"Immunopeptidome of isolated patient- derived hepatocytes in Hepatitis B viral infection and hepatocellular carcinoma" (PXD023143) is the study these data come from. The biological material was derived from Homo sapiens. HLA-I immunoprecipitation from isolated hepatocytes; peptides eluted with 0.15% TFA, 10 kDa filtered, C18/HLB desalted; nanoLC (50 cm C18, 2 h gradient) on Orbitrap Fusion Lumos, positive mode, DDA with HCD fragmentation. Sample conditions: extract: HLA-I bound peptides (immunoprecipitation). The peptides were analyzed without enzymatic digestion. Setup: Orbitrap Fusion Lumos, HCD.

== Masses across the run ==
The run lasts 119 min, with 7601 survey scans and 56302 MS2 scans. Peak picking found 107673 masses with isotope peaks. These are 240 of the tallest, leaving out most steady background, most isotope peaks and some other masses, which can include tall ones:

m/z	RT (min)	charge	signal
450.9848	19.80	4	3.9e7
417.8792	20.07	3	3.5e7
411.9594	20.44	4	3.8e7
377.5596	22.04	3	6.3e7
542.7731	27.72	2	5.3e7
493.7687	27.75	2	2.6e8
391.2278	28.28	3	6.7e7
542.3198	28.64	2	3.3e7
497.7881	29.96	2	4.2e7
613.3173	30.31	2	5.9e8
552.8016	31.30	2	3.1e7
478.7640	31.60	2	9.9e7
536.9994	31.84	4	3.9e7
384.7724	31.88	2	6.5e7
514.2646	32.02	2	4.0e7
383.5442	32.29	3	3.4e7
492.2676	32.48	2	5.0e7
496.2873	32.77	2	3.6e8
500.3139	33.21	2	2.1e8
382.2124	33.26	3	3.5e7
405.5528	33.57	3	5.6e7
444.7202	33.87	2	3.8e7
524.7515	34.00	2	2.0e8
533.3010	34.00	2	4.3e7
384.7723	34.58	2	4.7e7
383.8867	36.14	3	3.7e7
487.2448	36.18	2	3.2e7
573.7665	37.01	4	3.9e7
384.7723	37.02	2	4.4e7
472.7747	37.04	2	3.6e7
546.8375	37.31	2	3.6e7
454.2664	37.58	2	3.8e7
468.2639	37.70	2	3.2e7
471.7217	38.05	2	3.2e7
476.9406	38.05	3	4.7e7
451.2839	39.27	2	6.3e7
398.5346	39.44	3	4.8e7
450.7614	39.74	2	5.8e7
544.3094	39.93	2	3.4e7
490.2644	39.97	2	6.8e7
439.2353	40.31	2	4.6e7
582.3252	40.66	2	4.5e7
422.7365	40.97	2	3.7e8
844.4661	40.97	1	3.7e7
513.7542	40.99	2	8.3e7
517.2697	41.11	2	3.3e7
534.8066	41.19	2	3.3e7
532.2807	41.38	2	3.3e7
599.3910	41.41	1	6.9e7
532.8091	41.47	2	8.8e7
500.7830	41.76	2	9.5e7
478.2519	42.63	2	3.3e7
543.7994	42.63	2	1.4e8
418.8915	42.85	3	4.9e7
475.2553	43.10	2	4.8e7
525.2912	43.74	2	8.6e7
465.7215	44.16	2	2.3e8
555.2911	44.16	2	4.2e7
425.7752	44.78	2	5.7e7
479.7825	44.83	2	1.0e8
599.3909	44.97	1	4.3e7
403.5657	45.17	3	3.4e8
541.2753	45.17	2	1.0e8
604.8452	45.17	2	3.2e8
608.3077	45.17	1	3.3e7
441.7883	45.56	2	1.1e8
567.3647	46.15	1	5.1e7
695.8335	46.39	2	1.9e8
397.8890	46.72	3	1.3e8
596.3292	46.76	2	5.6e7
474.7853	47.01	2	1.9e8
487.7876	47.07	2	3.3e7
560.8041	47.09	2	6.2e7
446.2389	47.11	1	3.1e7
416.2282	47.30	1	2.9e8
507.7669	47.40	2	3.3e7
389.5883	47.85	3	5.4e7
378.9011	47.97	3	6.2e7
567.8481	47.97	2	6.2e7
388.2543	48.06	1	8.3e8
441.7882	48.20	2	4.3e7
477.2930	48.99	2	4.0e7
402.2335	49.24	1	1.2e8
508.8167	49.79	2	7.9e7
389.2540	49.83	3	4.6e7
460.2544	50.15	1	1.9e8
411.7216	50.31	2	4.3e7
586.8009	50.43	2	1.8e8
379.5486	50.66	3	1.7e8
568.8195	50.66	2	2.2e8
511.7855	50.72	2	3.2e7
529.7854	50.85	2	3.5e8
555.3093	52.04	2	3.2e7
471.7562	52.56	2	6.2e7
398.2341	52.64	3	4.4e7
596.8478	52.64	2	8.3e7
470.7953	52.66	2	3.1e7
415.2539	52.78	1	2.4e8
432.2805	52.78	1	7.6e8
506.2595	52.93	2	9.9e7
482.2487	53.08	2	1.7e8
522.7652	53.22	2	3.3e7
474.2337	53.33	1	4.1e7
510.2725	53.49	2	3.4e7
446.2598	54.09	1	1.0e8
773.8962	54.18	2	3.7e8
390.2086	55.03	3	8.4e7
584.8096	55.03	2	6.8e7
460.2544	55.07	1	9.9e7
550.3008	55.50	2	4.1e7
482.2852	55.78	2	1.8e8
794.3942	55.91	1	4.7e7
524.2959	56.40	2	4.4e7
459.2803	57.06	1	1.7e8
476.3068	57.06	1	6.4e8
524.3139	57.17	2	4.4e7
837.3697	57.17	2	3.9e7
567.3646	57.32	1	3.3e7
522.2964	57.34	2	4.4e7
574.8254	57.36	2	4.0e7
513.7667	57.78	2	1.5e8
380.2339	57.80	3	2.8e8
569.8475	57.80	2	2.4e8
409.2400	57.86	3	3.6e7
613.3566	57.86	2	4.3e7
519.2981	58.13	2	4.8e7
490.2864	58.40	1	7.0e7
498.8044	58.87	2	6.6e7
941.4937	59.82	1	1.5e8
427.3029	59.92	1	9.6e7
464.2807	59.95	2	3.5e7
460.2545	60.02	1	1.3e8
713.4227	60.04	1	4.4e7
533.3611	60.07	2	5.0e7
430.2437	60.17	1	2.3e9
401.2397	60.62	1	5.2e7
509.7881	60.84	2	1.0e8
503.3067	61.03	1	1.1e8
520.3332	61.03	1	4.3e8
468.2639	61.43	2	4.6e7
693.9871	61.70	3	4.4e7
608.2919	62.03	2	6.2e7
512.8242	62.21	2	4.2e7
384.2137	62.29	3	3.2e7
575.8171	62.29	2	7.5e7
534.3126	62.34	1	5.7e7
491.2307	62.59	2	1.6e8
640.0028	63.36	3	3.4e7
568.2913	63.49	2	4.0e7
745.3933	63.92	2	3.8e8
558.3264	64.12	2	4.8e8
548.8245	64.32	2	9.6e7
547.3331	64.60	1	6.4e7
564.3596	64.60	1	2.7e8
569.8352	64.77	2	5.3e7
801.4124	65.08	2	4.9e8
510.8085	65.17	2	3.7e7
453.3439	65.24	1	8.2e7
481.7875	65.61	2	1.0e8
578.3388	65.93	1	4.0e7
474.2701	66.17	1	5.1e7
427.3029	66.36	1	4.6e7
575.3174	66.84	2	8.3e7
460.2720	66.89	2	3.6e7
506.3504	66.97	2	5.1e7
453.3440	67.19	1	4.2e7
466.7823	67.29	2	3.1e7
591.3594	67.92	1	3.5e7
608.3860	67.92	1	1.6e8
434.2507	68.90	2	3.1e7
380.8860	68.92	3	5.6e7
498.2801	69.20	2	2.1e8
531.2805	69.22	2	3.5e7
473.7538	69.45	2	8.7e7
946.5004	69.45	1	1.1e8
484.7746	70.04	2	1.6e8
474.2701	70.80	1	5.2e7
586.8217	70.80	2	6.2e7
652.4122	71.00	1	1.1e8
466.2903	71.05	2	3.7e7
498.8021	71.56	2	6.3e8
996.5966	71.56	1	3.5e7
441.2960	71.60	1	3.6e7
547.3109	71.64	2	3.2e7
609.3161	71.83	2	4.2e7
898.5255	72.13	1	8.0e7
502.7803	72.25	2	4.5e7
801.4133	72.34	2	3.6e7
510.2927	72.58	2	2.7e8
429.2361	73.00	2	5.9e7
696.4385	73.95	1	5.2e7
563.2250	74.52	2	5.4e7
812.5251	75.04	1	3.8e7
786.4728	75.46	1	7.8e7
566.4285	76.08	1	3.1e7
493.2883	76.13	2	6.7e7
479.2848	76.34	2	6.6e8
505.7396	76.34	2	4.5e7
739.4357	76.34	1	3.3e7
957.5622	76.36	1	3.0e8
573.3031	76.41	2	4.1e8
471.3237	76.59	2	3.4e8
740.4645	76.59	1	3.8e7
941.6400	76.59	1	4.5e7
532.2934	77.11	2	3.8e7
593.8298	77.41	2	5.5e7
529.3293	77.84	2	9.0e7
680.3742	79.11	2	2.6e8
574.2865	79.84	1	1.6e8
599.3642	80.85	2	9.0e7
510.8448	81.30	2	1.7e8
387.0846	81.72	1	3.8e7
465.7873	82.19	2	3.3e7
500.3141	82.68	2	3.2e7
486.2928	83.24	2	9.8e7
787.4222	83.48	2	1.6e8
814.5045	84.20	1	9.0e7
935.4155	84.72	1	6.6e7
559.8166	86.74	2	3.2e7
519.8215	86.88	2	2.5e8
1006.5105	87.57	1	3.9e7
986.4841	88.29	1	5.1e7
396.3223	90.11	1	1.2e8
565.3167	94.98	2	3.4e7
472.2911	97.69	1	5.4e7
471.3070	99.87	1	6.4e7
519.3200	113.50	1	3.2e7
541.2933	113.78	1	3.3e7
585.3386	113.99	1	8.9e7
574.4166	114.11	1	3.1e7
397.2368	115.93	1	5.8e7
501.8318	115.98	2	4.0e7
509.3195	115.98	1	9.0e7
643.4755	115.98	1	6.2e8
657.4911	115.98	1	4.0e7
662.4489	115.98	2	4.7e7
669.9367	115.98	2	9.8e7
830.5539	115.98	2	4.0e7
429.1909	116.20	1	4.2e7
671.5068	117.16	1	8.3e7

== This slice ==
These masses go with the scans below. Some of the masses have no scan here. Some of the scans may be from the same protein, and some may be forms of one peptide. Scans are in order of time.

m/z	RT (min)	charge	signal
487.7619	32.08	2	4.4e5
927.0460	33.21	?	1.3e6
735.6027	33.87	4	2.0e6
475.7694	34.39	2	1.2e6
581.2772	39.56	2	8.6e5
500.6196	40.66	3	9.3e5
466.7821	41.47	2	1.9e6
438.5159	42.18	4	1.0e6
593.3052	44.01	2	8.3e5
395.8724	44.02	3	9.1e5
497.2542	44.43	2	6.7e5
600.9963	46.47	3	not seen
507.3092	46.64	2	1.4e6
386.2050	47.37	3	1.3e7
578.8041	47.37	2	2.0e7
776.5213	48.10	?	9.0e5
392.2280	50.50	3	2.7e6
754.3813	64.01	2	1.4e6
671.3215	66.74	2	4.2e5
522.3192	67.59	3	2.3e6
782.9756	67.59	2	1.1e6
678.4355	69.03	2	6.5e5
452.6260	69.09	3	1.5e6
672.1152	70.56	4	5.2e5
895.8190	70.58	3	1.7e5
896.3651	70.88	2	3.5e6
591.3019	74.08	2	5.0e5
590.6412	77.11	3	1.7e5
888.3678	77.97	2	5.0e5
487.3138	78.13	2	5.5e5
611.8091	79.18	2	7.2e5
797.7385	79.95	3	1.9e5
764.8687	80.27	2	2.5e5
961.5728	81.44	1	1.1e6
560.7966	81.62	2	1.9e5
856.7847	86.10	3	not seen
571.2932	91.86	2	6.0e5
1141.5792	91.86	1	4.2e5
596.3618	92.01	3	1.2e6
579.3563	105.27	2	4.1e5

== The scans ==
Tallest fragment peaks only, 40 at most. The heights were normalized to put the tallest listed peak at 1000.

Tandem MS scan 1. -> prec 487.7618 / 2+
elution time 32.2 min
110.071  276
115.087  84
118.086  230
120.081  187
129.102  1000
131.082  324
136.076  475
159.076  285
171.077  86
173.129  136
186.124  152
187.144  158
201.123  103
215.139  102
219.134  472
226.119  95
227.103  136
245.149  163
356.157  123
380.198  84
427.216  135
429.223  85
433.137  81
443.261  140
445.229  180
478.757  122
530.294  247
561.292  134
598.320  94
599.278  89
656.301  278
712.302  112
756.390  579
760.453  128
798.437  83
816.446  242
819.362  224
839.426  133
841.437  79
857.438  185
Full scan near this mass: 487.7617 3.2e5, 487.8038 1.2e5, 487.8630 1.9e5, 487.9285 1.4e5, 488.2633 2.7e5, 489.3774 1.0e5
Plausible peptides:
1. SAGKVSPETV	near certain
Source protein: 3-ketoacyl-CoA thiolase, mitochondrial (ACAA2, P42765)
Explained peaks: 756.390 [b8], 219.134 [y2], 131.082 [a2], 159.076 [b2], 530.294 [b6], 816.446 [y8], 118.086 [y1], 857.438 [b9], 445.229 [y4], 186.124 [int. GK], 443.261 [b5], 227.103 [int. PE], 427.216 [y4-H2O], 839.426 [b9-H2O], 478.757 [parent-H2O 2+], 201.123 [y2-H2O], 429.223 [b9 2+], 798.437 [y8-H2O]

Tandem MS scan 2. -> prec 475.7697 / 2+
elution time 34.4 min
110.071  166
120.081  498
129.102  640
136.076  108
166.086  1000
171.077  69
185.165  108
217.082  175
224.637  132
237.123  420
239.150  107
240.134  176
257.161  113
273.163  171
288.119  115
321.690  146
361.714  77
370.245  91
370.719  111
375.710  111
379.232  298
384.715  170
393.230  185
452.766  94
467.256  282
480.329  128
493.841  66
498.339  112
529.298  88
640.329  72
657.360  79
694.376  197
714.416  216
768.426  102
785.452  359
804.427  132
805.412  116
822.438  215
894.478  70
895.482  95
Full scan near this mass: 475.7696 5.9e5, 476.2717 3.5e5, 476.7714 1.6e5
Plausible peptides:
1. KQKISEAF	near certain
Source protein: E3 ubiquitin-protein ligase DTX3L (DTX3L, Q8TDB6)
Explained peaks: 166.086 [y1], 120.081 [immonium F], 237.123 [y2], 785.452 [b7], 467.256 [parent-NH3 2+], 714.416 [b6], 822.438 [y7], 694.376 [y6], 393.230 [b7 2+], 240.134 [b2-NH3], 217.082 [int. SE], 384.715 [b7-NH3 2+], 804.427 [y7-H2O], 480.329 [b4-H2O], 805.412 [y7-NH3], 288.119 [int. SEA], 257.161 [b2], 498.339 [b4], 239.150 [b2-H2O], 768.426 [b7-NH3], 370.245 [int. QKI]

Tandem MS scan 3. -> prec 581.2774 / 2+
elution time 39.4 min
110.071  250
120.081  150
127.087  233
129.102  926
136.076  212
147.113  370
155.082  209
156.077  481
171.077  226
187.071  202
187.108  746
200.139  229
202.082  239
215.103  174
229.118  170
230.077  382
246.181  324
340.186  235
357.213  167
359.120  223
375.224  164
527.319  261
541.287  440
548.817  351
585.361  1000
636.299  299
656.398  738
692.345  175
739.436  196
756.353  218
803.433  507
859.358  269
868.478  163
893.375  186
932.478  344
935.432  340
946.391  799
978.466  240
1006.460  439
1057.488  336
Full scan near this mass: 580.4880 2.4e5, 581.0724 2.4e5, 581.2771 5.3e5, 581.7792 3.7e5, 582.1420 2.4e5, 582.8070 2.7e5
Plausible peptides:
1. NDEM[Oxidation]APIEVK	near certain
Source protein: 3-ketoacyl-CoA thiolase, mitochondrial (ACAA2, P42765)
Explained peaks: 585.361 [y5], 129.102 [y1-H2O], 656.398 [y6], 803.433 [y7], 230.077 [b2], 147.113 [y1], 932.478 [y8], 246.181 [y2], 202.082 [a2], 340.186 [int. PIE], 359.120 [b3], 739.436 [y7-CH4SO], 357.213 [y3-H2O], 375.224 [y3], 868.478 [y8-CH4SO]

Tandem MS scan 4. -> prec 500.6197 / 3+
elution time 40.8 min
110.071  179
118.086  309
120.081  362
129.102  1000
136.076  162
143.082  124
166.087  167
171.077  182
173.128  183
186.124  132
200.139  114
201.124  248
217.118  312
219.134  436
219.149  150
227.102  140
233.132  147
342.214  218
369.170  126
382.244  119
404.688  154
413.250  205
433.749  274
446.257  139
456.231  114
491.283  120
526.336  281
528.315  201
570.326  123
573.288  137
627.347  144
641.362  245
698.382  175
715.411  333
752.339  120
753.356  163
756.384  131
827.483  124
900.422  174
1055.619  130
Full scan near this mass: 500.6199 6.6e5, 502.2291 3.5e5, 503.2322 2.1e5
Relative to scan 1, this peptide measures about 525.33 Da heavier. Recurring here: scan 1's y1 and y2. Moved by the same mass: that scan's b6 to 1055.619 (b12 here).
Plausible peptides:
1. AAKAALSAGKVSPETV	very likely
Source protein: 3-ketoacyl-CoA thiolase, mitochondrial (ACAA2, P42765)
Explained peaks: 219.134 [y2], 118.086 [y1], 526.336 [b6], 201.124 [y2-H2O], 641.362 [b14 2+], 342.214 [b4], 413.250 [b5], 528.315 [b12 2+], 1055.619 [b12], 143.082 [b2]

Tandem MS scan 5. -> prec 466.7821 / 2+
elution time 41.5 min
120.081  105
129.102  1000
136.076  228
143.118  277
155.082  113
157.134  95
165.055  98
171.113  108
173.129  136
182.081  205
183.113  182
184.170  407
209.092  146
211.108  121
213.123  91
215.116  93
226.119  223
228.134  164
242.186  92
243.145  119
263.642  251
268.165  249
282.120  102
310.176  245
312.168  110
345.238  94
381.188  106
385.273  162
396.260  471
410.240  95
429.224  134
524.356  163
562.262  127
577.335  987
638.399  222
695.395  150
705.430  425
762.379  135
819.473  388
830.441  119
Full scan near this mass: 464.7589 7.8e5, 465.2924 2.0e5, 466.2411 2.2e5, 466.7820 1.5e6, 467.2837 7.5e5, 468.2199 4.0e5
Plausible peptides:
1. LNKPGLKY	near certain
Source protein: Aldo-keto reductase family 1 member C4 (AKR1C4, P17516) (or a close relative)
Explained peaks: 577.335 [y5], 396.260 [int. KPGL], 705.430 [y6], 819.473 [y7], 268.165 [int. PGL], 310.176 [y2], 136.076 [immonium Y], 182.081 [y1], 228.134 [b2], 211.108 [b2-NH3], 410.240 [y7 2+]

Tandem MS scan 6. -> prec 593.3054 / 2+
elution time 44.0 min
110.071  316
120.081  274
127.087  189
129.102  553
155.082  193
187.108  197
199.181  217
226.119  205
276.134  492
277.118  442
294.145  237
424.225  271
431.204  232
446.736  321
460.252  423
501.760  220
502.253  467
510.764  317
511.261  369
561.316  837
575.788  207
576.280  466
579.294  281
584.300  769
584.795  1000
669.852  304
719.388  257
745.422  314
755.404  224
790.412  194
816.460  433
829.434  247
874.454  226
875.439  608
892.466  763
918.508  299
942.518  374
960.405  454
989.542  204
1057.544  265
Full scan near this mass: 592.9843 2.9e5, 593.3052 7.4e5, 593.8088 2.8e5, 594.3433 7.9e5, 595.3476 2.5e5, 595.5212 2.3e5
Plausible peptides:
1. QDIERIHQF	near certain
Source protein: E3 ubiquitin-protein ligase DTX3L (DTX3L, Q8TDB6)
Explained peaks: 584.795 [parent-NH3 2+], 584.300 [parent-H2O 2+], 892.466 [b7], 875.439 [b7-NH3], 276.134 [y2-H2O], 502.253 [b8-NH3 2+], 277.118 [y2-NH3], 942.518 [y7], 446.736 [b7 2+], 510.764 [b8 2+], 110.071 [immonium H], 120.081 [immonium F], 1057.544 [y8], 829.434 [y6], 294.145 [y2], 431.204 [y3], 874.454 [b7-H2O], 755.404 [b6], 501.760 [b8-H2O 2+]

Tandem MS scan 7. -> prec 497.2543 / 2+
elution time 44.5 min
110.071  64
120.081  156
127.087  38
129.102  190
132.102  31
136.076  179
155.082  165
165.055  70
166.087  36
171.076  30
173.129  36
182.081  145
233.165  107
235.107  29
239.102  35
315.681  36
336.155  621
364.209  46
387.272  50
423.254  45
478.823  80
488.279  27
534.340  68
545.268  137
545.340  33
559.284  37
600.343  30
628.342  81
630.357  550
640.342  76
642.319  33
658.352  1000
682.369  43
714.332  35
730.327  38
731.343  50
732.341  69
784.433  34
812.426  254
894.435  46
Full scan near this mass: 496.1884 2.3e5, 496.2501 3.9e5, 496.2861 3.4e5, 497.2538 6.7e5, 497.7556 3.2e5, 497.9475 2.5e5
Plausible peptides:
1. VSRDSLPGY	near certain
Source protein: E3 ubiquitin-protein ligase DTX3L (DTX3L, Q8TDB6)
Explained peaks: 658.352 [b6], 336.155 [y3], 630.357 [a6], 812.426 [b8], 136.076 [immonium Y], 155.082 [int. PG], 182.081 [y1], 545.268 [b5], 640.342 [b6-H2O], 894.435 [y8], 127.087 [int. PG-CO], 239.102 [y2], 784.433 [a8]

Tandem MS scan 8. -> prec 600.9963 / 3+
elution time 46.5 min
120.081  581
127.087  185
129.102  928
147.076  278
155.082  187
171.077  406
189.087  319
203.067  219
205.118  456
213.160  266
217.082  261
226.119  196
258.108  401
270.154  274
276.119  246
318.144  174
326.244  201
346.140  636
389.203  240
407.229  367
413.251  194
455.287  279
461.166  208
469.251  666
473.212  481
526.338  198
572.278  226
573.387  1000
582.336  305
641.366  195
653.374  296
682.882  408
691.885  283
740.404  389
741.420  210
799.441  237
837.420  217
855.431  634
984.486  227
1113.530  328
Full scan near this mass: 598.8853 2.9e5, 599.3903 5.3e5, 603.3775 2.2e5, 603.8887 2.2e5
Relative to scan 4, this peptide measures about 301.13 Da heavier. Recurring here: scan 4's b5, b6 and b14 2+.
Plausible peptides:
1. AAKAALSAGKVSPETVDSV	very likely
Source protein: 3-ketoacyl-CoA thiolase, mitochondrial (ACAA2, P42765)
Explained peaks: 205.118 [y2], 682.882 [b15-H2O 2+], 691.885 [b15 2+], 741.420 [b9], 526.338 [b6], 641.366 [b14 2+], 413.251 [b5], 127.087 [b3-H2O 2+]

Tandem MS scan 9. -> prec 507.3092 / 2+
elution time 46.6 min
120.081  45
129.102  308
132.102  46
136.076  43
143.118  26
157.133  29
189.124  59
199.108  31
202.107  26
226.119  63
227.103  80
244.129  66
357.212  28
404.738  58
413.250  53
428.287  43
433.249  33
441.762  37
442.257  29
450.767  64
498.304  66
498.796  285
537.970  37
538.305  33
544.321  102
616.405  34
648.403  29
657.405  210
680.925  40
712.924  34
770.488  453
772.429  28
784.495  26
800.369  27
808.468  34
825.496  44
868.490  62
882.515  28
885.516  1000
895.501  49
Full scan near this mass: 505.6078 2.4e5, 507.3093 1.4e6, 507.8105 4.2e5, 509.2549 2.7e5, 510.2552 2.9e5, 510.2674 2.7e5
Plausible peptides:
1. KDLLRAQGL	near certain
Source protein: Kinesin-like protein KIF1B (KIF1B, O60333)
Explained peaks: 885.516 [y8], 770.488 [y7], 498.796 [parent-NH3 2+], 657.405 [y6], 544.321 [y5], 227.103 [b2-NH3], 244.129 [b2], 498.304 [parent-H2O 2+], 226.119 [b2-H2O], 868.490 [y8-NH3], 189.124 [y2], 404.738 [b7-NH3 2+], 413.250 [b7 2+], 132.102 [y1], 825.496 [b7], 441.762 [b8 2+], 808.468 [b7-NH3], 433.249 [b8-NH3 2+], 882.515 [b8], 357.212 [b3]

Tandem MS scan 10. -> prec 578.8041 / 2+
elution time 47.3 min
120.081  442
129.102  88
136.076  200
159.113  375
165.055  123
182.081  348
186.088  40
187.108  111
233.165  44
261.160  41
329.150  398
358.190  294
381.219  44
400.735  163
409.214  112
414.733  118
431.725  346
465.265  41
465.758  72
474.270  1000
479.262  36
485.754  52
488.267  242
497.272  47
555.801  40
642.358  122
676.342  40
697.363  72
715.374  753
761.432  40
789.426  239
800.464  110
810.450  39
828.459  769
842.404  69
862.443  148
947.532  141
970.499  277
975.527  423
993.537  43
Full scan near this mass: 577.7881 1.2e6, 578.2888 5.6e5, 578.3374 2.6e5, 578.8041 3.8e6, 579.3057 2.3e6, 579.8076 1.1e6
Plausible peptides:
1. SVKREDIFY	near certain
Source protein: Aldo-keto reductase family 1 member C4 (AKR1C4, P17516) (or a close relative)
Explained peaks: 828.459 [b7], 715.374 [b6], 120.081 [immonium F], 975.527 [b8], 329.150 [y2], 159.113 [a2], 182.081 [y1], 358.190 [b6 2+], 970.499 [y7], 488.267 [b8 2+], 136.076 [immonium Y], 947.532 [a8], 414.733 [b7 2+], 187.108 [b2], 800.464 [a7], 697.363 [b6-H2O], 842.404 [y6], 485.754 [y7 2+], 233.165 [int. IF-CO], 261.160 [int. IF], 810.450 [b7-H2O], 479.262 [b8-H2O 2+]

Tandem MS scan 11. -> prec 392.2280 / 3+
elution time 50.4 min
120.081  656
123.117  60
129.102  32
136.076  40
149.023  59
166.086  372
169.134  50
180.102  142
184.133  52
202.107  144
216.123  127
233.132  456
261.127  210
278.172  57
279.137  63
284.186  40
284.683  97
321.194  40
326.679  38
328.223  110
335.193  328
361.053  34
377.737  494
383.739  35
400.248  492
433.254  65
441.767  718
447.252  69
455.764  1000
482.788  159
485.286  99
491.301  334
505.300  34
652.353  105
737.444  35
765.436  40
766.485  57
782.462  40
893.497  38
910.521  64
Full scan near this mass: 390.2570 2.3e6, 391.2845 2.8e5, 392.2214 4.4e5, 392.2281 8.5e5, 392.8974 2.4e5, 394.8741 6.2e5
Plausible peptides:
1. RIRENIQVF	near certain
Source protein: Aldo-keto reductase family 1 member C4 (AKR1C4, P17516)
Explained peaks: 455.764 [b7 2+], 120.081 [immonium F], 166.086 [y1], 335.193 [b5 2+], 652.353 [b5-NH3], 447.252 [b7-NH3 2+], 910.521 [b7], 278.172 [b4 2+], 765.436 [b6-NH3], 782.462 [b6], 893.497 [b7-NH3], 326.679 [b5-NH3 2+], 505.300 [b8 2+]

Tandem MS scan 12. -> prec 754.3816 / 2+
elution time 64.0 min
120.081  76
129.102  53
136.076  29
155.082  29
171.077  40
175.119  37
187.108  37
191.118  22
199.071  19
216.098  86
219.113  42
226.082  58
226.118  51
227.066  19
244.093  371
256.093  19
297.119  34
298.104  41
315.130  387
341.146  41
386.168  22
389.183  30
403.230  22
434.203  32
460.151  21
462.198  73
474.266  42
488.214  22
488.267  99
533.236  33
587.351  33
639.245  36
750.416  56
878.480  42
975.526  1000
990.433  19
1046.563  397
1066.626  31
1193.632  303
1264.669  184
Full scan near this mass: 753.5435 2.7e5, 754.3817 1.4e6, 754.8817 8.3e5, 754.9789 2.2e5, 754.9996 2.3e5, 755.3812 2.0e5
Plausible peptides:
1. NEAFAPQYLAVER	near certain
Source protein: 3-ketoacyl-CoA thiolase, mitochondrial (ACAA2, P42765)
Explained peaks: 975.526 [y8], 1046.563 [y9], 315.130 [b3], 244.093 [b2], 1193.632 [y10], 1264.669 [y11], 488.267 [y8 2+], 216.098 [a2], 120.081 [immonium F], 462.198 [b4], 226.082 [b2-H2O], 750.416 [y6], 226.118 [int. PQ], 474.266 [y4], 219.113 [int. AF], 878.480 [y7], 298.104 [b3-NH3], 175.119 [y1], 297.119 [b3-H2O], 587.351 [y5], 533.236 [b5], 434.203 [a4], 389.183 [int. PQY], 136.076 [immonium Y], 403.230 [y3], 191.118 [int. AF-CO], 227.066 [b2-NH3]

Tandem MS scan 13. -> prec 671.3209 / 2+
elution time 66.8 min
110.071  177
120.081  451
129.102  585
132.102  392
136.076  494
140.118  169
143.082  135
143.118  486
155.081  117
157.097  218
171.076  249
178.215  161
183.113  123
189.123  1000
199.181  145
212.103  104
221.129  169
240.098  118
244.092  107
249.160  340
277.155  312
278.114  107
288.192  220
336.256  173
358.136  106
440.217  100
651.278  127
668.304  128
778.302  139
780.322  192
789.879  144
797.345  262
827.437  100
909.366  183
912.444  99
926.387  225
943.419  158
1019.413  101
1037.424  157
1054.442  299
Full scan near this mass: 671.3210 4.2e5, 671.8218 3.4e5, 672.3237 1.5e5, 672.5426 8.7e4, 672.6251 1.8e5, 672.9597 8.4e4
Plausible peptides:
1. YLYNNEEQVGL	near certain
Source protein: Aldo-keto reductase family 1 member C4 (AKR1C4, P17516)
Explained peaks: 189.123 [y2], 129.102 [int. VG-CO], 136.076 [immonium Y], 132.102 [y1], 249.160 [a2], 277.155 [b2], 1054.442 [b8], 797.345 [b6], 926.387 [b7], 288.192 [y3], 157.097 [int. VG], 780.322 [b6-NH3], 909.366 [b7-NH3], 1037.424 [b8-NH3], 668.304 [b5], 651.278 [b5-NH3], 244.092 [int. NE], 278.114 [int. YN], 358.136 [int. NNE], 440.217 [b3]

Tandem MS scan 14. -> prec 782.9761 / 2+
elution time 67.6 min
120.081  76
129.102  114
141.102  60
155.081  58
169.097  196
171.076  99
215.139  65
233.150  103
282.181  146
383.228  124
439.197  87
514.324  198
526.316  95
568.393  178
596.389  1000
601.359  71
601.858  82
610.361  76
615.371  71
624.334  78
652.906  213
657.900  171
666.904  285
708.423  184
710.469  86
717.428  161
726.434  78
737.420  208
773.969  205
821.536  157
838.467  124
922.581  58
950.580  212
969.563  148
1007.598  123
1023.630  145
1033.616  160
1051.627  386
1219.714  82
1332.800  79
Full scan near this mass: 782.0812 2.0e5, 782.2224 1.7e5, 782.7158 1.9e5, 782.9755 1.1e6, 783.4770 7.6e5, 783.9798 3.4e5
Plausible peptides:
1. GLRVGIPKETPALTI	near certain
Source protein: 3-ketoacyl-CoA thiolase, mitochondrial (ACAA2, P42765)
Explained peaks: 596.389 [b6], 1051.627 [b10], 666.904 [b13 2+], 950.580 [b9], 773.969 [parent-H2O 2+], 514.324 [y5], 169.097 [int. PA], 708.423 [b14-H2O 2+], 568.393 [a6], 657.900 [b13-H2O 2+], 717.428 [b14 2+], 1033.616 [b10-H2O], 821.536 [b8], 969.563 [y9], 282.181 [int. PAL], 1023.630 [a10], 383.228 [int. TPAL], 233.150 [y2], 526.316 [b10 2+], 1219.714 [b12], 601.858 [b12-H2O 2+ isotope], 1332.800 [b13], 624.334 [int. PKETPA], 610.361 [b12 2+], 615.371 [y6], 601.359 [b12-H2O 2+], 215.139 [y2-H2O], 141.102 [int. PA-CO], 922.581 [a9]

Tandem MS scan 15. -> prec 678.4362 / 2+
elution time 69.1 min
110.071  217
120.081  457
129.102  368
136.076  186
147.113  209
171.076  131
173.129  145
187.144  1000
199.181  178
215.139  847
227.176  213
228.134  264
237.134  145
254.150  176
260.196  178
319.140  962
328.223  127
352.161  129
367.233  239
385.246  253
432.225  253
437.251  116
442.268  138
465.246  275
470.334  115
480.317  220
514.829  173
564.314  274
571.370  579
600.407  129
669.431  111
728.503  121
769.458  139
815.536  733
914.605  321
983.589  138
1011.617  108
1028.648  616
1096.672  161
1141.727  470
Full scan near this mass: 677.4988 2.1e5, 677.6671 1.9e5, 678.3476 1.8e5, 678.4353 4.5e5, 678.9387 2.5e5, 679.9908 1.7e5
Plausible peptides:
1. TLLNVSKLNILK	near certain
Source protein: Large ribosomal subunit protein uL4 (RPL4, P36578)
Explained peaks: 187.144 [a2], 215.139 [b2], 815.536 [y7], 1028.648 [y9], 571.370 [y10 2+], 1141.727 [y10], 129.102 [y1-H2O], 914.605 [y8], 228.134 [int. LN], 227.176 [int. LL], 147.113 [y1], 199.181 [int. LL-CO], 260.196 [y2], 514.829 [y9 2+], 1096.672 [b10], 442.268 [b4], 983.589 [b9], 600.407 [y5], 328.223 [b3], 728.503 [y6], 669.431 [parent-H2O 2+], 1011.617 [y9-NH3]

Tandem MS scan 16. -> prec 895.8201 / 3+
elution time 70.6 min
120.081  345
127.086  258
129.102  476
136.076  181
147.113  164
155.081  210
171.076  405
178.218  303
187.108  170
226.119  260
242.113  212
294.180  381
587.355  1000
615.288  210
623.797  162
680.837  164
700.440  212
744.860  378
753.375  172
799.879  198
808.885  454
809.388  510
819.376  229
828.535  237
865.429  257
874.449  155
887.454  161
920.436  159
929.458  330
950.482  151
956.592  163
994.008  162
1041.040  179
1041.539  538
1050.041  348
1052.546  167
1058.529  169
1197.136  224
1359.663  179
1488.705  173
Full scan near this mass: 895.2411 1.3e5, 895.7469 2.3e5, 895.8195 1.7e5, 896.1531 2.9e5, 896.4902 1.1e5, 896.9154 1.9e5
Plausible peptides:
1. [Gln->pyro-Glu]-QVDEHARPQTTLEQLQKLPPVFK	near certain
Source protein: 3-ketoacyl-CoA thiolase, mitochondrial (ACAA2, P42765)
Explained peaks: 587.355 [y5], 1041.539 [b18-NH3 2+], 809.388 [b14 2+ isotope], 129.102 [y1-H2O], 808.885 [b14 2+], 294.180 [y2], 744.860 [b13 2+], 1050.041 [b18 2+], 120.081 [immonium F], 929.458 [b16 2+], 226.119 [int. PQ], 865.429 [b15 2+], 828.535 [y7], 819.376 [b7], 700.440 [y6], 615.288 [b11-NH3 2+], 799.879 [b14-H2O 2+], 1359.663 [b12], 1041.040 [b18-H2O 2+], 1488.705 [b13], 147.113 [y1], 956.592 [y8], 623.797 [b11 2+]

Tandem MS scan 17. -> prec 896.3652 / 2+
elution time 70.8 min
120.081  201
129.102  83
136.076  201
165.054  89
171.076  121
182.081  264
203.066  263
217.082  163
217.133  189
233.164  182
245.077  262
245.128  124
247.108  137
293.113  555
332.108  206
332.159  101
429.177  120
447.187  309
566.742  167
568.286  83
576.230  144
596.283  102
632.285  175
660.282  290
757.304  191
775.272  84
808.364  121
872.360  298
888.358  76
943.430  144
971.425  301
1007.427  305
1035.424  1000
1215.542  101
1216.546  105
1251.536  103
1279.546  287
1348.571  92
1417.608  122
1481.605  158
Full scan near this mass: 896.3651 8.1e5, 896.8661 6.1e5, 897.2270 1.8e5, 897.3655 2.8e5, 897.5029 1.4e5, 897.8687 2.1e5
Plausible peptides:
1. FLM[Oxidation]DHPDYPFSDEY	near certain
Source protein: Aldo-keto reductase family 1 member C4 (AKR1C4, P17516)
Explained peaks: 1035.424 [b8], 293.113 [y2-H2O], 447.187 [int. PFSD], 1007.427 [a8], 971.425 [b8-CH4SO], 872.360 [b7], 660.282 [b5], 1279.546 [b10], 182.081 [y1], 203.066 [int. SD], 245.077 [int. DE], 332.108 [int. SDE], 136.076 [immonium Y], 120.081 [immonium F], 757.304 [y6], 217.133 [int. PF-CO], 233.164 [a2], 632.285 [a5], 566.742 [b9 2+], 217.082 [int. DE-CO], 1481.605 [b12], 576.230 [int. PFSDE], 245.128 [int. PF], 1417.608 [b12-CH4SO], 808.364 [b7-CH4SO], 1216.546 [b10-CH4SO isotope], 596.283 [b5-CH4SO], 1215.542 [b10-CH4SO], 332.159 [int. PFS], 1348.571 [b11-H2O]

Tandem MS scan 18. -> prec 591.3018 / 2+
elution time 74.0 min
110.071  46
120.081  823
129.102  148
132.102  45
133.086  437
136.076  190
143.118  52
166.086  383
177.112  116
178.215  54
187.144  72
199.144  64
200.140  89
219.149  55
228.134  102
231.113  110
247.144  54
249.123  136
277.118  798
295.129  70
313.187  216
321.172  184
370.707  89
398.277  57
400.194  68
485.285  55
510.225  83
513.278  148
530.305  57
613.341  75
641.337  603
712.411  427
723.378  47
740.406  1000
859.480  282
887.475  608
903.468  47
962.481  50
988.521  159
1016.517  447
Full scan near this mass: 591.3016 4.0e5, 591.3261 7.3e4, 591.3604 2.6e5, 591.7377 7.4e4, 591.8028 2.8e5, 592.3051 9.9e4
Plausible peptides:
1. RENIQVFEF	near certain
Source protein: Aldo-keto reductase family 1 member C4 (AKR1C4, P17516)
Explained peaks: 740.406 [b6], 120.081 [immonium F], 277.118 [y2-H2O], 887.475 [b7], 641.337 [b5], 1016.517 [b8], 712.411 [a6], 166.086 [y1], 859.480 [a7], 321.172 [b5 2+], 988.521 [a8], 513.278 [b4], 228.134 [int. NI], 200.140 [int. NI-CO], 370.707 [b6 2+], 613.341 [a5], 295.129 [y2], 400.194 [b3], 485.285 [a4], 219.149 [int. VF-CO], 247.144 [int. VF], 723.378 [b6-NH3]

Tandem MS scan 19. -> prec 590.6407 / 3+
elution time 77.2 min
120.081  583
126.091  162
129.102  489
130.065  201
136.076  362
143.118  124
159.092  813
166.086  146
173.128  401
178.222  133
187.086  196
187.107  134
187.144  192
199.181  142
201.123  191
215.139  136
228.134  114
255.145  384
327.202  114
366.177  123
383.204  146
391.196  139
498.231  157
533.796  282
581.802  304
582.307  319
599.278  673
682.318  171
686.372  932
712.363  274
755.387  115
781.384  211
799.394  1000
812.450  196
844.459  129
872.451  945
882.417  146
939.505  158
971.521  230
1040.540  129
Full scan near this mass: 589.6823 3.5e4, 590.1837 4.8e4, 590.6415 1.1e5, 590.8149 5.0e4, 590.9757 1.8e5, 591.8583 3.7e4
Plausible peptides:
1. KLEDSLWVSLTDQHV	near certain
Source protein: 3-ketoacyl-CoA thiolase, mitochondrial (ACAA2, P42765)
Explained peaks: 799.394 [y7], 872.451 [b7], 686.372 [b6], 159.092 [immonium W], 599.278 [y5], 173.128 [int. SL-CO], 255.145 [y2], 712.363 [y6], 971.521 [b8], 781.384 [y7-H2O], 187.144 [int. LT-CO], 201.123 [int. SL], 498.231 [y4], 383.204 [y3], 391.196 [y7-H2O 2+], 215.139 [int. LT], 187.107 [int. VS], 1040.540 [b9-H2O], 844.459 [a7], 366.177 [y3-NH3]

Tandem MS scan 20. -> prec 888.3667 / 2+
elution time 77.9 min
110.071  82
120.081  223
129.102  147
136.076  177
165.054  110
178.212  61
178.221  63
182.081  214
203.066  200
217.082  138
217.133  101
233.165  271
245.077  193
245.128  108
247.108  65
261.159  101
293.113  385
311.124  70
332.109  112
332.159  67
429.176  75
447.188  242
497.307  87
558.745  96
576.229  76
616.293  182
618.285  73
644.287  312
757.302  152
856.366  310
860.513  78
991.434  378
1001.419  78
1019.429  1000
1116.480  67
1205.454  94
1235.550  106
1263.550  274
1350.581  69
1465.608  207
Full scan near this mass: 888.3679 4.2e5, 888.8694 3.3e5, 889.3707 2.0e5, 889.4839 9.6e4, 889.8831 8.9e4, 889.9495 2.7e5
Relative to scan 17, this peptide measures about 16.00 Da lighter. Shared peaks include that scan's y1 and y6. Moved by the same mass, divided by the ion's charge: scan 17's b5 to 644.287, b7 to 856.366, b8 to 1019.429, b9 2+ to 558.745, b10 to 1263.550.
Plausible peptides:
1. FLMDHPDYPFSDEY	near certain
Source protein: Aldo-keto reductase family 1 member C4 (AKR1C4, P17516)
Explained peaks: 1019.429 [b8], 293.113 [y2-H2O], 991.434 [a8], 644.287 [b5], 856.366 [b7], 1263.550 [b10], 233.165 [a2], 447.188 [int. PFSD], 120.081 [immonium F], 182.081 [y1], 1465.608 [b12], 203.066 [int. SD], 245.077 [int. DE], 616.293 [a5], 136.076 [immonium Y], 757.302 [y6], 217.082 [int. DE-CO], 332.109 [int. SDE], 245.128 [int. PF], 1235.550 [a10], 217.133 [int. PF-CO], 261.159 [b2], 558.745 [b9 2+], 110.071 [immonium H], 1001.419 [b8-H2O], 576.229 [int. PFSDE], 311.124 [y2], 1350.581 [b11], 1116.480 [b9], 332.159 [int. PFS]

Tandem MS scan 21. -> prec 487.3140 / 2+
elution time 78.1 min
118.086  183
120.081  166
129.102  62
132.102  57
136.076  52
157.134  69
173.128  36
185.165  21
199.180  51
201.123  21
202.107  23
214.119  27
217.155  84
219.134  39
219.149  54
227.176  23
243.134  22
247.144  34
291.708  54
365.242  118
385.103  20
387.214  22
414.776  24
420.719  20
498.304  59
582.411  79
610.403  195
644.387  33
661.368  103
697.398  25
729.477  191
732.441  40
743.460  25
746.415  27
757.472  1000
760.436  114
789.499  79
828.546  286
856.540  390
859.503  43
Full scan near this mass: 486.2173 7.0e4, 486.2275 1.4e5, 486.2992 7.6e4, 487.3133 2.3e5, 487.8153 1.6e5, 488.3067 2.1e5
Plausible peptides:
1. ALLRGVFVV	near certain
Source protein: 3-ketoacyl-CoA thiolase, mitochondrial (ACAA2, P42765)
Explained peaks: 757.472 [b7], 856.540 [b8], 828.546 [a8], 610.403 [b6], 729.477 [a7], 118.086 [y1], 120.081 [immonium F], 217.155 [y2], 582.411 [a6], 789.499 [y7], 157.134 [a2], 219.149 [b4-NH3 2+], 199.180 [int. LL-CO], 247.144 [int. VF], 227.176 [int. LL]

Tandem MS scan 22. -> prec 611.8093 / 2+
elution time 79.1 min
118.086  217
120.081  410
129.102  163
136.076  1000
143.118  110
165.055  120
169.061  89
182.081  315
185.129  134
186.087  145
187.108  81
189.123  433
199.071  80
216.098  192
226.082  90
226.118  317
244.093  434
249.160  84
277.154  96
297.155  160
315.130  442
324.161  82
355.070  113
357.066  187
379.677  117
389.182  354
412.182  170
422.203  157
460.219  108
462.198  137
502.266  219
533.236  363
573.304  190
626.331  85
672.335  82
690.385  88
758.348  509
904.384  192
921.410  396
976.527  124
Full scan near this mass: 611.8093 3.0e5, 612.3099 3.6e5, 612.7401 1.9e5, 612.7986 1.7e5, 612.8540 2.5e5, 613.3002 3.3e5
Relative to scan 12, the neutral mass is about 285.14 Da lighter. The peaks in common include scan 12's b2, b3, b4 and b5. Moved by the same mass: that scan's y3 to 118.086 (y1 here), y4 to 189.123 (y2 here), y8 to 690.385 (y6 here).
Plausible peptides:
1. NEAFAPQYLAV	near certain
Source protein: 3-ketoacyl-CoA thiolase, mitochondrial (ACAA2, P42765)
Explained peaks: 136.076 [immonium Y], 758.348 [b7], 315.130 [b3], 244.093 [b2], 189.123 [y2], 120.081 [immonium F], 921.410 [b8], 533.236 [b5], 389.182 [int. PQY], 226.118 [int. PQ], 502.266 [int. PQYL], 118.086 [y1], 216.098 [a2], 904.384 [b8-NH3], 573.304 [int. PQYLA], 297.155 [int. APQ], 462.198 [b4], 185.129 [int. LA], 460.219 [int. APQY], 277.154 [int. YL], 226.082 [b2-H2O], 690.385 [y6], 249.160 [int. YL-CO]

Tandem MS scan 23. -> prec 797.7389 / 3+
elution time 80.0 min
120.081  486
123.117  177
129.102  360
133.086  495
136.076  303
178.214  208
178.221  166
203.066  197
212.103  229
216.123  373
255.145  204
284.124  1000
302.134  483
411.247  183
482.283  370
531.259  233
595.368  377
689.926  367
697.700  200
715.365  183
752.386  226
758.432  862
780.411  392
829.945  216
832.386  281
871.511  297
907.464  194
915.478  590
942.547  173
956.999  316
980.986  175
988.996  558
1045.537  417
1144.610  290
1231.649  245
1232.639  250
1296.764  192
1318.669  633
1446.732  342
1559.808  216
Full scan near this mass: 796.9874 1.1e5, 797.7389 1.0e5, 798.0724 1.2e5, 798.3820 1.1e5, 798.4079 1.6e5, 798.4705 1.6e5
Plausible peptides:
1. DSVIM[Oxidation]GNVLQSSSDAIYLARHV	near certain
Source protein: 3-ketoacyl-CoA thiolase, mitochondrial (ACAA2, P42765)
Explained peaks: 284.124 [b3-H2O], 758.432 [y6], 1318.669 [y12], 915.478 [y17 2+], 988.996 [y18 2+], 302.134 [b3], 1045.537 [y19 2+], 780.411 [y14 2+], 595.368 [y5], 482.283 [y4], 1446.732 [y13], 956.999 [y18-CH4SO 2+], 136.076 [immonium Y], 871.511 [y7], 1144.610 [y10], 832.386 [b8], 1231.649 [y11], 829.945 [y15 2+], 1559.808 [y14], 255.145 [y2], 203.066 [b2], 411.247 [y3], 942.547 [y8]

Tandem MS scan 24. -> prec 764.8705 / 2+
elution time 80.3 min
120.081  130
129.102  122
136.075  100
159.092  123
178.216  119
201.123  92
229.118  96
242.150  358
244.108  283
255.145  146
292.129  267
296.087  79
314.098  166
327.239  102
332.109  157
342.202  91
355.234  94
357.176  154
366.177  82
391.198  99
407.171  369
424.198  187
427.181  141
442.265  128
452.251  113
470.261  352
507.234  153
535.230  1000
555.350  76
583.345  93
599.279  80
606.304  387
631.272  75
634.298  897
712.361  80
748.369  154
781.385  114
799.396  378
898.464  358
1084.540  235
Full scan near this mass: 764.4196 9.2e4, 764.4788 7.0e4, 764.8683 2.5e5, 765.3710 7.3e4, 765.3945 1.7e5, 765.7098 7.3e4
Compared with scan 19, the neutral mass is about 241.17 Da lighter. Recurring here: that scan's y2, y5, y6 and y7. Shifted by that mass: that scan's b7 to 631.272 (b5 here).
Plausible peptides:
1. EDSLWVSLTDQHV	near certain
Source protein: 3-ketoacyl-CoA thiolase, mitochondrial (ACAA2, P42765)
Explained peaks: 799.396 [y7], 898.464 [y8], 1084.540 [y9], 314.098 [b3-H2O], 332.109 [b3], 255.145 [y2], 427.181 [b4-H2O], 159.092 [immonium W], 781.385 [y7-H2O], 391.198 [y7-H2O 2+], 366.177 [y3-NH3], 712.361 [y6], 599.279 [y5], 631.272 [b5]

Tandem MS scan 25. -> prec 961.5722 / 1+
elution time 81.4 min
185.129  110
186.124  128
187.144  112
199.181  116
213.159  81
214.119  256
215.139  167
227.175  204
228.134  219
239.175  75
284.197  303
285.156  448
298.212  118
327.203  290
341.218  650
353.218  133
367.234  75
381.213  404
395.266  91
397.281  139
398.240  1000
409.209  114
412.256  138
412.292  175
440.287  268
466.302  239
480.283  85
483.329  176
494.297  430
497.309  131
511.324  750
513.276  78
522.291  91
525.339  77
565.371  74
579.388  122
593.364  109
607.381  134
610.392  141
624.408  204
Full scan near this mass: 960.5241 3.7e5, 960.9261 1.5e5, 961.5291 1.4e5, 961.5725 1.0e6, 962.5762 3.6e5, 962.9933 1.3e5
Plausible peptides:
1. ILNVAIVGY	likely
2. VVQALIVGY	long shot
Source protein: Riboflavin kinase (RFK, Q969G6), if the peptide is right
Explained peaks for the first candidate: 398.240 [int. LNVA], 511.324 [b5], 341.218 [b3], 285.156 [int. NVA], 494.297 [b5-NH3], 284.197 [int. VAI], 327.203 [int. LNV], 440.287 [b4], 227.175 [b2], 624.408 [b6], 483.329 [a5], 412.292 [a4], 607.381 [b6-NH3], 199.181 [a2], 522.291 [y5]

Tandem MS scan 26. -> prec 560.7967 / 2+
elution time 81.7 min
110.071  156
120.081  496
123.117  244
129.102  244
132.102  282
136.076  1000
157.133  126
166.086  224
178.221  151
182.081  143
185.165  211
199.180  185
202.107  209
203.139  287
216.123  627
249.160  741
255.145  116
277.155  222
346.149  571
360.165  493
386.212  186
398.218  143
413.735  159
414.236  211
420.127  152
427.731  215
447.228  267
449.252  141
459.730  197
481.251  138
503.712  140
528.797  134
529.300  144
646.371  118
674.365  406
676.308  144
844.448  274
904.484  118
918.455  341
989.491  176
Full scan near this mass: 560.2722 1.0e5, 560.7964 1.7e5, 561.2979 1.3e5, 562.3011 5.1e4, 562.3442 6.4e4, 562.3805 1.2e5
Plausible peptides:
1. YLLHFPM[Oxidation]AL	near certain
Source protein: Aldo-keto reductase family 1 member C4 (AKR1C4, P17516)
Explained peaks: 136.076 [immonium Y], 249.160 [a2], 120.081 [immonium F], 674.365 [b5], 918.455 [b7], 203.139 [y2], 132.102 [y1], 447.228 [y4], 277.155 [b2], 459.730 [b7 2+], 386.212 [b6 2+], 989.491 [b8], 110.071 [immonium H], 529.300 [parent-CH4SO 2+ isotope], 398.218 [int. LHF], 528.797 [parent-CH4SO 2+], 646.371 [a5], 255.145 [b4-H2O 2+]

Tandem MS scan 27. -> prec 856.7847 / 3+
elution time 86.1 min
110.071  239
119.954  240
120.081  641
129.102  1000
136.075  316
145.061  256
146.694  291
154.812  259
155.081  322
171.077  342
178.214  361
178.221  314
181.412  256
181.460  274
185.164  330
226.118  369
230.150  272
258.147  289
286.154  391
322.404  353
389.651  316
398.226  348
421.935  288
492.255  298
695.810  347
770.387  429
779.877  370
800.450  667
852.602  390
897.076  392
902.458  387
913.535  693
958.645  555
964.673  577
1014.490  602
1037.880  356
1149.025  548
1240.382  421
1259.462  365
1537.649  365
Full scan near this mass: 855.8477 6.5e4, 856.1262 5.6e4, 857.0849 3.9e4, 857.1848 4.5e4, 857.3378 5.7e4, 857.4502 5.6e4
Plausible peptides: no reliable match

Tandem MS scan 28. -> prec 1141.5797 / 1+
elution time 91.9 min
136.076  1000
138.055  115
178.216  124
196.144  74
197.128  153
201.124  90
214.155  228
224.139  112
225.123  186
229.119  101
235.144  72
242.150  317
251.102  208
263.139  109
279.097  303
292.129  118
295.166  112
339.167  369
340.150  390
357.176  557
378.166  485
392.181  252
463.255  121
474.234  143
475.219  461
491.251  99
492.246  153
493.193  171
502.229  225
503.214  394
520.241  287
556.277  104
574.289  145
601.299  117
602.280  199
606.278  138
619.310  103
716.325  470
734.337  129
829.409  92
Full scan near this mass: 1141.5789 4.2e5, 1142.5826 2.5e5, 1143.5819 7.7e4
Plausible peptides:
1. QLDYVDLYL	very likely
2. QLDYVDLYI	long shot
Source protein: Aldo-keto reductase family 1 member C4 (AKR1C4, P17516) (or a close relative)
Explained peaks for the first candidate: 136.076 [immonium Y], 357.176 [b3], 378.166 [int. DYV], 716.325 [b6-H2O], 503.214 [b4-NH3], 242.150 [b2], 279.097 [int. DY], 520.241 [b4], 392.181 [int. LDY], 214.155 [a2], 502.229 [b4-H2O], 251.102 [int. DY-CO], 602.280 [b5-NH3], 493.193 [int. DYVD], 492.246 [a4], 734.337 [b6], 601.299 [b5-H2O], 295.166 [y2], 263.139 [int. YV], 619.310 [b5], 229.119 [int. LD], 491.251 [int. LDYV], 829.409 [b7-H2O], 201.124 [int. LD-CO], 235.144 [int. YV-CO]

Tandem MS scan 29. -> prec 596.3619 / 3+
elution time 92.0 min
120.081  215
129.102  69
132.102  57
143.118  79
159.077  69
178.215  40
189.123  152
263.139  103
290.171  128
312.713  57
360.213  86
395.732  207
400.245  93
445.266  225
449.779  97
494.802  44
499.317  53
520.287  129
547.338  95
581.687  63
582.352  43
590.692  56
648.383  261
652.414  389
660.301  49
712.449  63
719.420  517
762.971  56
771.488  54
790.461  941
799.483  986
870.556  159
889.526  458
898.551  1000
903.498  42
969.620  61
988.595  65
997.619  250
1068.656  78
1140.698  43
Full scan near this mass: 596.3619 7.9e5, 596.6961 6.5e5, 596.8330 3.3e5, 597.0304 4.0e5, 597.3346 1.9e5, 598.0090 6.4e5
Plausible peptides:
1. [Acetyl]-ALLRGVFVVAAKRTPF	near certain
Source protein: 3-ketoacyl-CoA thiolase, mitochondrial (ACAA2, P42765)
Explained peaks: 898.551 [b8], 799.483 [b7], 790.461 [y7], 719.420 [y6], 889.526 [y8], 652.414 [b6], 648.383 [y5], 997.619 [b9], 445.266 [y8 2+], 120.081 [immonium F], 395.732 [y7 2+], 870.556 [a8], 520.287 [y4], 263.139 [y2], 449.779 [b8 2+], 400.245 [b7 2+], 360.213 [y6 2+], 1068.656 [b10], 988.595 [y9], 712.449 [b13 2+], 969.620 [a9], 762.971 [b14 2+], 590.692 [parent-NH3 3+], 771.488 [a7], 499.317 [b9 2+], 494.802 [y9 2+]

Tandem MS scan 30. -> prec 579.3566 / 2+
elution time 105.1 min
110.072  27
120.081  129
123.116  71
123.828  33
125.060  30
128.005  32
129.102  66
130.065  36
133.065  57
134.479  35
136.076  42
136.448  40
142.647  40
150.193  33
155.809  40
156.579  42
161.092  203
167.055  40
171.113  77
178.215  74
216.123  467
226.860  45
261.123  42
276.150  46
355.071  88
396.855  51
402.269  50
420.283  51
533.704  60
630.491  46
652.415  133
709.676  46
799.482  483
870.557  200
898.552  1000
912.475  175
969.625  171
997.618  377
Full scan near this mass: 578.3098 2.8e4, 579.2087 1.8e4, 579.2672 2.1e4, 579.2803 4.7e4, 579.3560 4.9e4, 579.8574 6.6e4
Against scan 29, the neutral mass is about 629.37 Da lighter. Recurring here: that scan's b6, b7, b8 and b9. Shifted by that mass: that scan's y7 to 161.092 (y2 here).
Plausible peptides:
1. [Acetyl]-ALLRGVFVVAA	very likely
Source protein: 3-ketoacyl-CoA thiolase, mitochondrial (ACAA2, P42765)
Explained peaks: 898.552 [b8], 799.482 [b7], 997.618 [b9], 161.092 [y2], 870.557 [a8], 969.625 [a9], 652.415 [b6], 120.081 [immonium F], 171.113 [int. VA]

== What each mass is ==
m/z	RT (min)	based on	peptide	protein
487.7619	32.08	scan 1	SAGKVSPETV	ACAA2
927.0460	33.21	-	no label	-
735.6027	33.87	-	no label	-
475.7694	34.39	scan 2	KQKISEAF	DTX3L
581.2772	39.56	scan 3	NDEM[Oxidation]APIEVK	ACAA2
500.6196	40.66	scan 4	AAKAALSAGKVSPETV	ACAA2
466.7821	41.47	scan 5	LNKPGLKY	AKR1C4 (or a close relative)
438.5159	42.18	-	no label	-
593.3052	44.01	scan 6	QDIERIHQF	DTX3L
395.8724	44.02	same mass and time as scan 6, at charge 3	QDIERIHQF	DTX3L
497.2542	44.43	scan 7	VSRDSLPGY	DTX3L
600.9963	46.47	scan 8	AAKAALSAGKVSPETVDSV	ACAA2
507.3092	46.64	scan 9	KDLLRAQGL	KIF1B
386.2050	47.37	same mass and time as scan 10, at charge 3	SVKREDIFY	AKR1C4 (or a close relative)
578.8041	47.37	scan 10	SVKREDIFY	AKR1C4 (or a close relative)
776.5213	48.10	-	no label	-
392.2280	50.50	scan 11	RIRENIQVF	AKR1C4
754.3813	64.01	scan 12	NEAFAPQYLAVER	ACAA2
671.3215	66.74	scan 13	YLYNNEEQVGL	AKR1C4
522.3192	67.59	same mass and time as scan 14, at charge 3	GLRVGIPKETPALTI	ACAA2
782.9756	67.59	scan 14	GLRVGIPKETPALTI	ACAA2
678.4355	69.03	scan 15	TLLNVSKLNILK	RPL4
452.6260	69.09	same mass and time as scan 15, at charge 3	TLLNVSKLNILK	RPL4
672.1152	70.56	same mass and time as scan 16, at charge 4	[Gln->pyro-Glu]-QVDEHARPQTTLEQLQKLPPVFK	ACAA2
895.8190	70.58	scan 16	[Gln->pyro-Glu]-QVDEHARPQTTLEQLQKLPPVFK	ACAA2
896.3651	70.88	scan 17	FLM[Oxidation]DHPDYPFSDEY	AKR1C4
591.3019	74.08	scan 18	RENIQVFEF	AKR1C4
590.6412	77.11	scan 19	KLEDSLWVSLTDQHV	ACAA2
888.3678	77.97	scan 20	FLMDHPDYPFSDEY	AKR1C4
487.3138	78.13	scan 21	ALLRGVFVV	ACAA2
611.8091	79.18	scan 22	NEAFAPQYLAV	ACAA2
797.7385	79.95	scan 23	DSVIM[Oxidation]GNVLQSSSDAIYLARHV	ACAA2
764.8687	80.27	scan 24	EDSLWVSLTDQHV	ACAA2
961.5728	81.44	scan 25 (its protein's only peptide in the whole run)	ILNVAIVGY (uncertain)	RFK, if the peptide is right (rests on one peptide)
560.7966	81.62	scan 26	YLLHFPM[Oxidation]AL	AKR1C4
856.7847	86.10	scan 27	no label	-
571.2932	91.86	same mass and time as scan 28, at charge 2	QLDYVDLYL	AKR1C4 (or a close relative)
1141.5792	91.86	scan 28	QLDYVDLYL	AKR1C4 (or a close relative)
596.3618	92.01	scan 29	[Acetyl]-ALLRGVFVVAAKRTPF	ACAA2
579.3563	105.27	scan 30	[Acetyl]-ALLRGVFVVAA	ACAA2

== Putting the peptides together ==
- Scans 1, 3, 4, 8, 12, 14, 16, 19, 21, 22, 23, 24, 29 and 30: 14 peptides of 3-ketoacyl-CoA thiolase, mitochondrial (ACAA2, P42765). These scans cover residues 2-17, 36-88, 143-157, 200-209, 218-240 and 320-332 of its 397 residues.
- Scans 2, 6 and 7: 3 peptides of E3 ubiquitin-protein ligase DTX3L (DTX3L, Q8TDB6). These scans cover residues 179-187, 354-361 and 619-627 of its 740 residues.
- Scans 5, 10, 11, 13, 17, 18, 20, 26 and 28: 8 peptides of Aldo-keto reductase family 1 member C4 (AKR1C4, P17516). These scans cover residues 53-63, 73-81, 107-122, 177-184, 276-286 and 310-323 of its 323 residues. 3 of the peptides could also come from a close relative.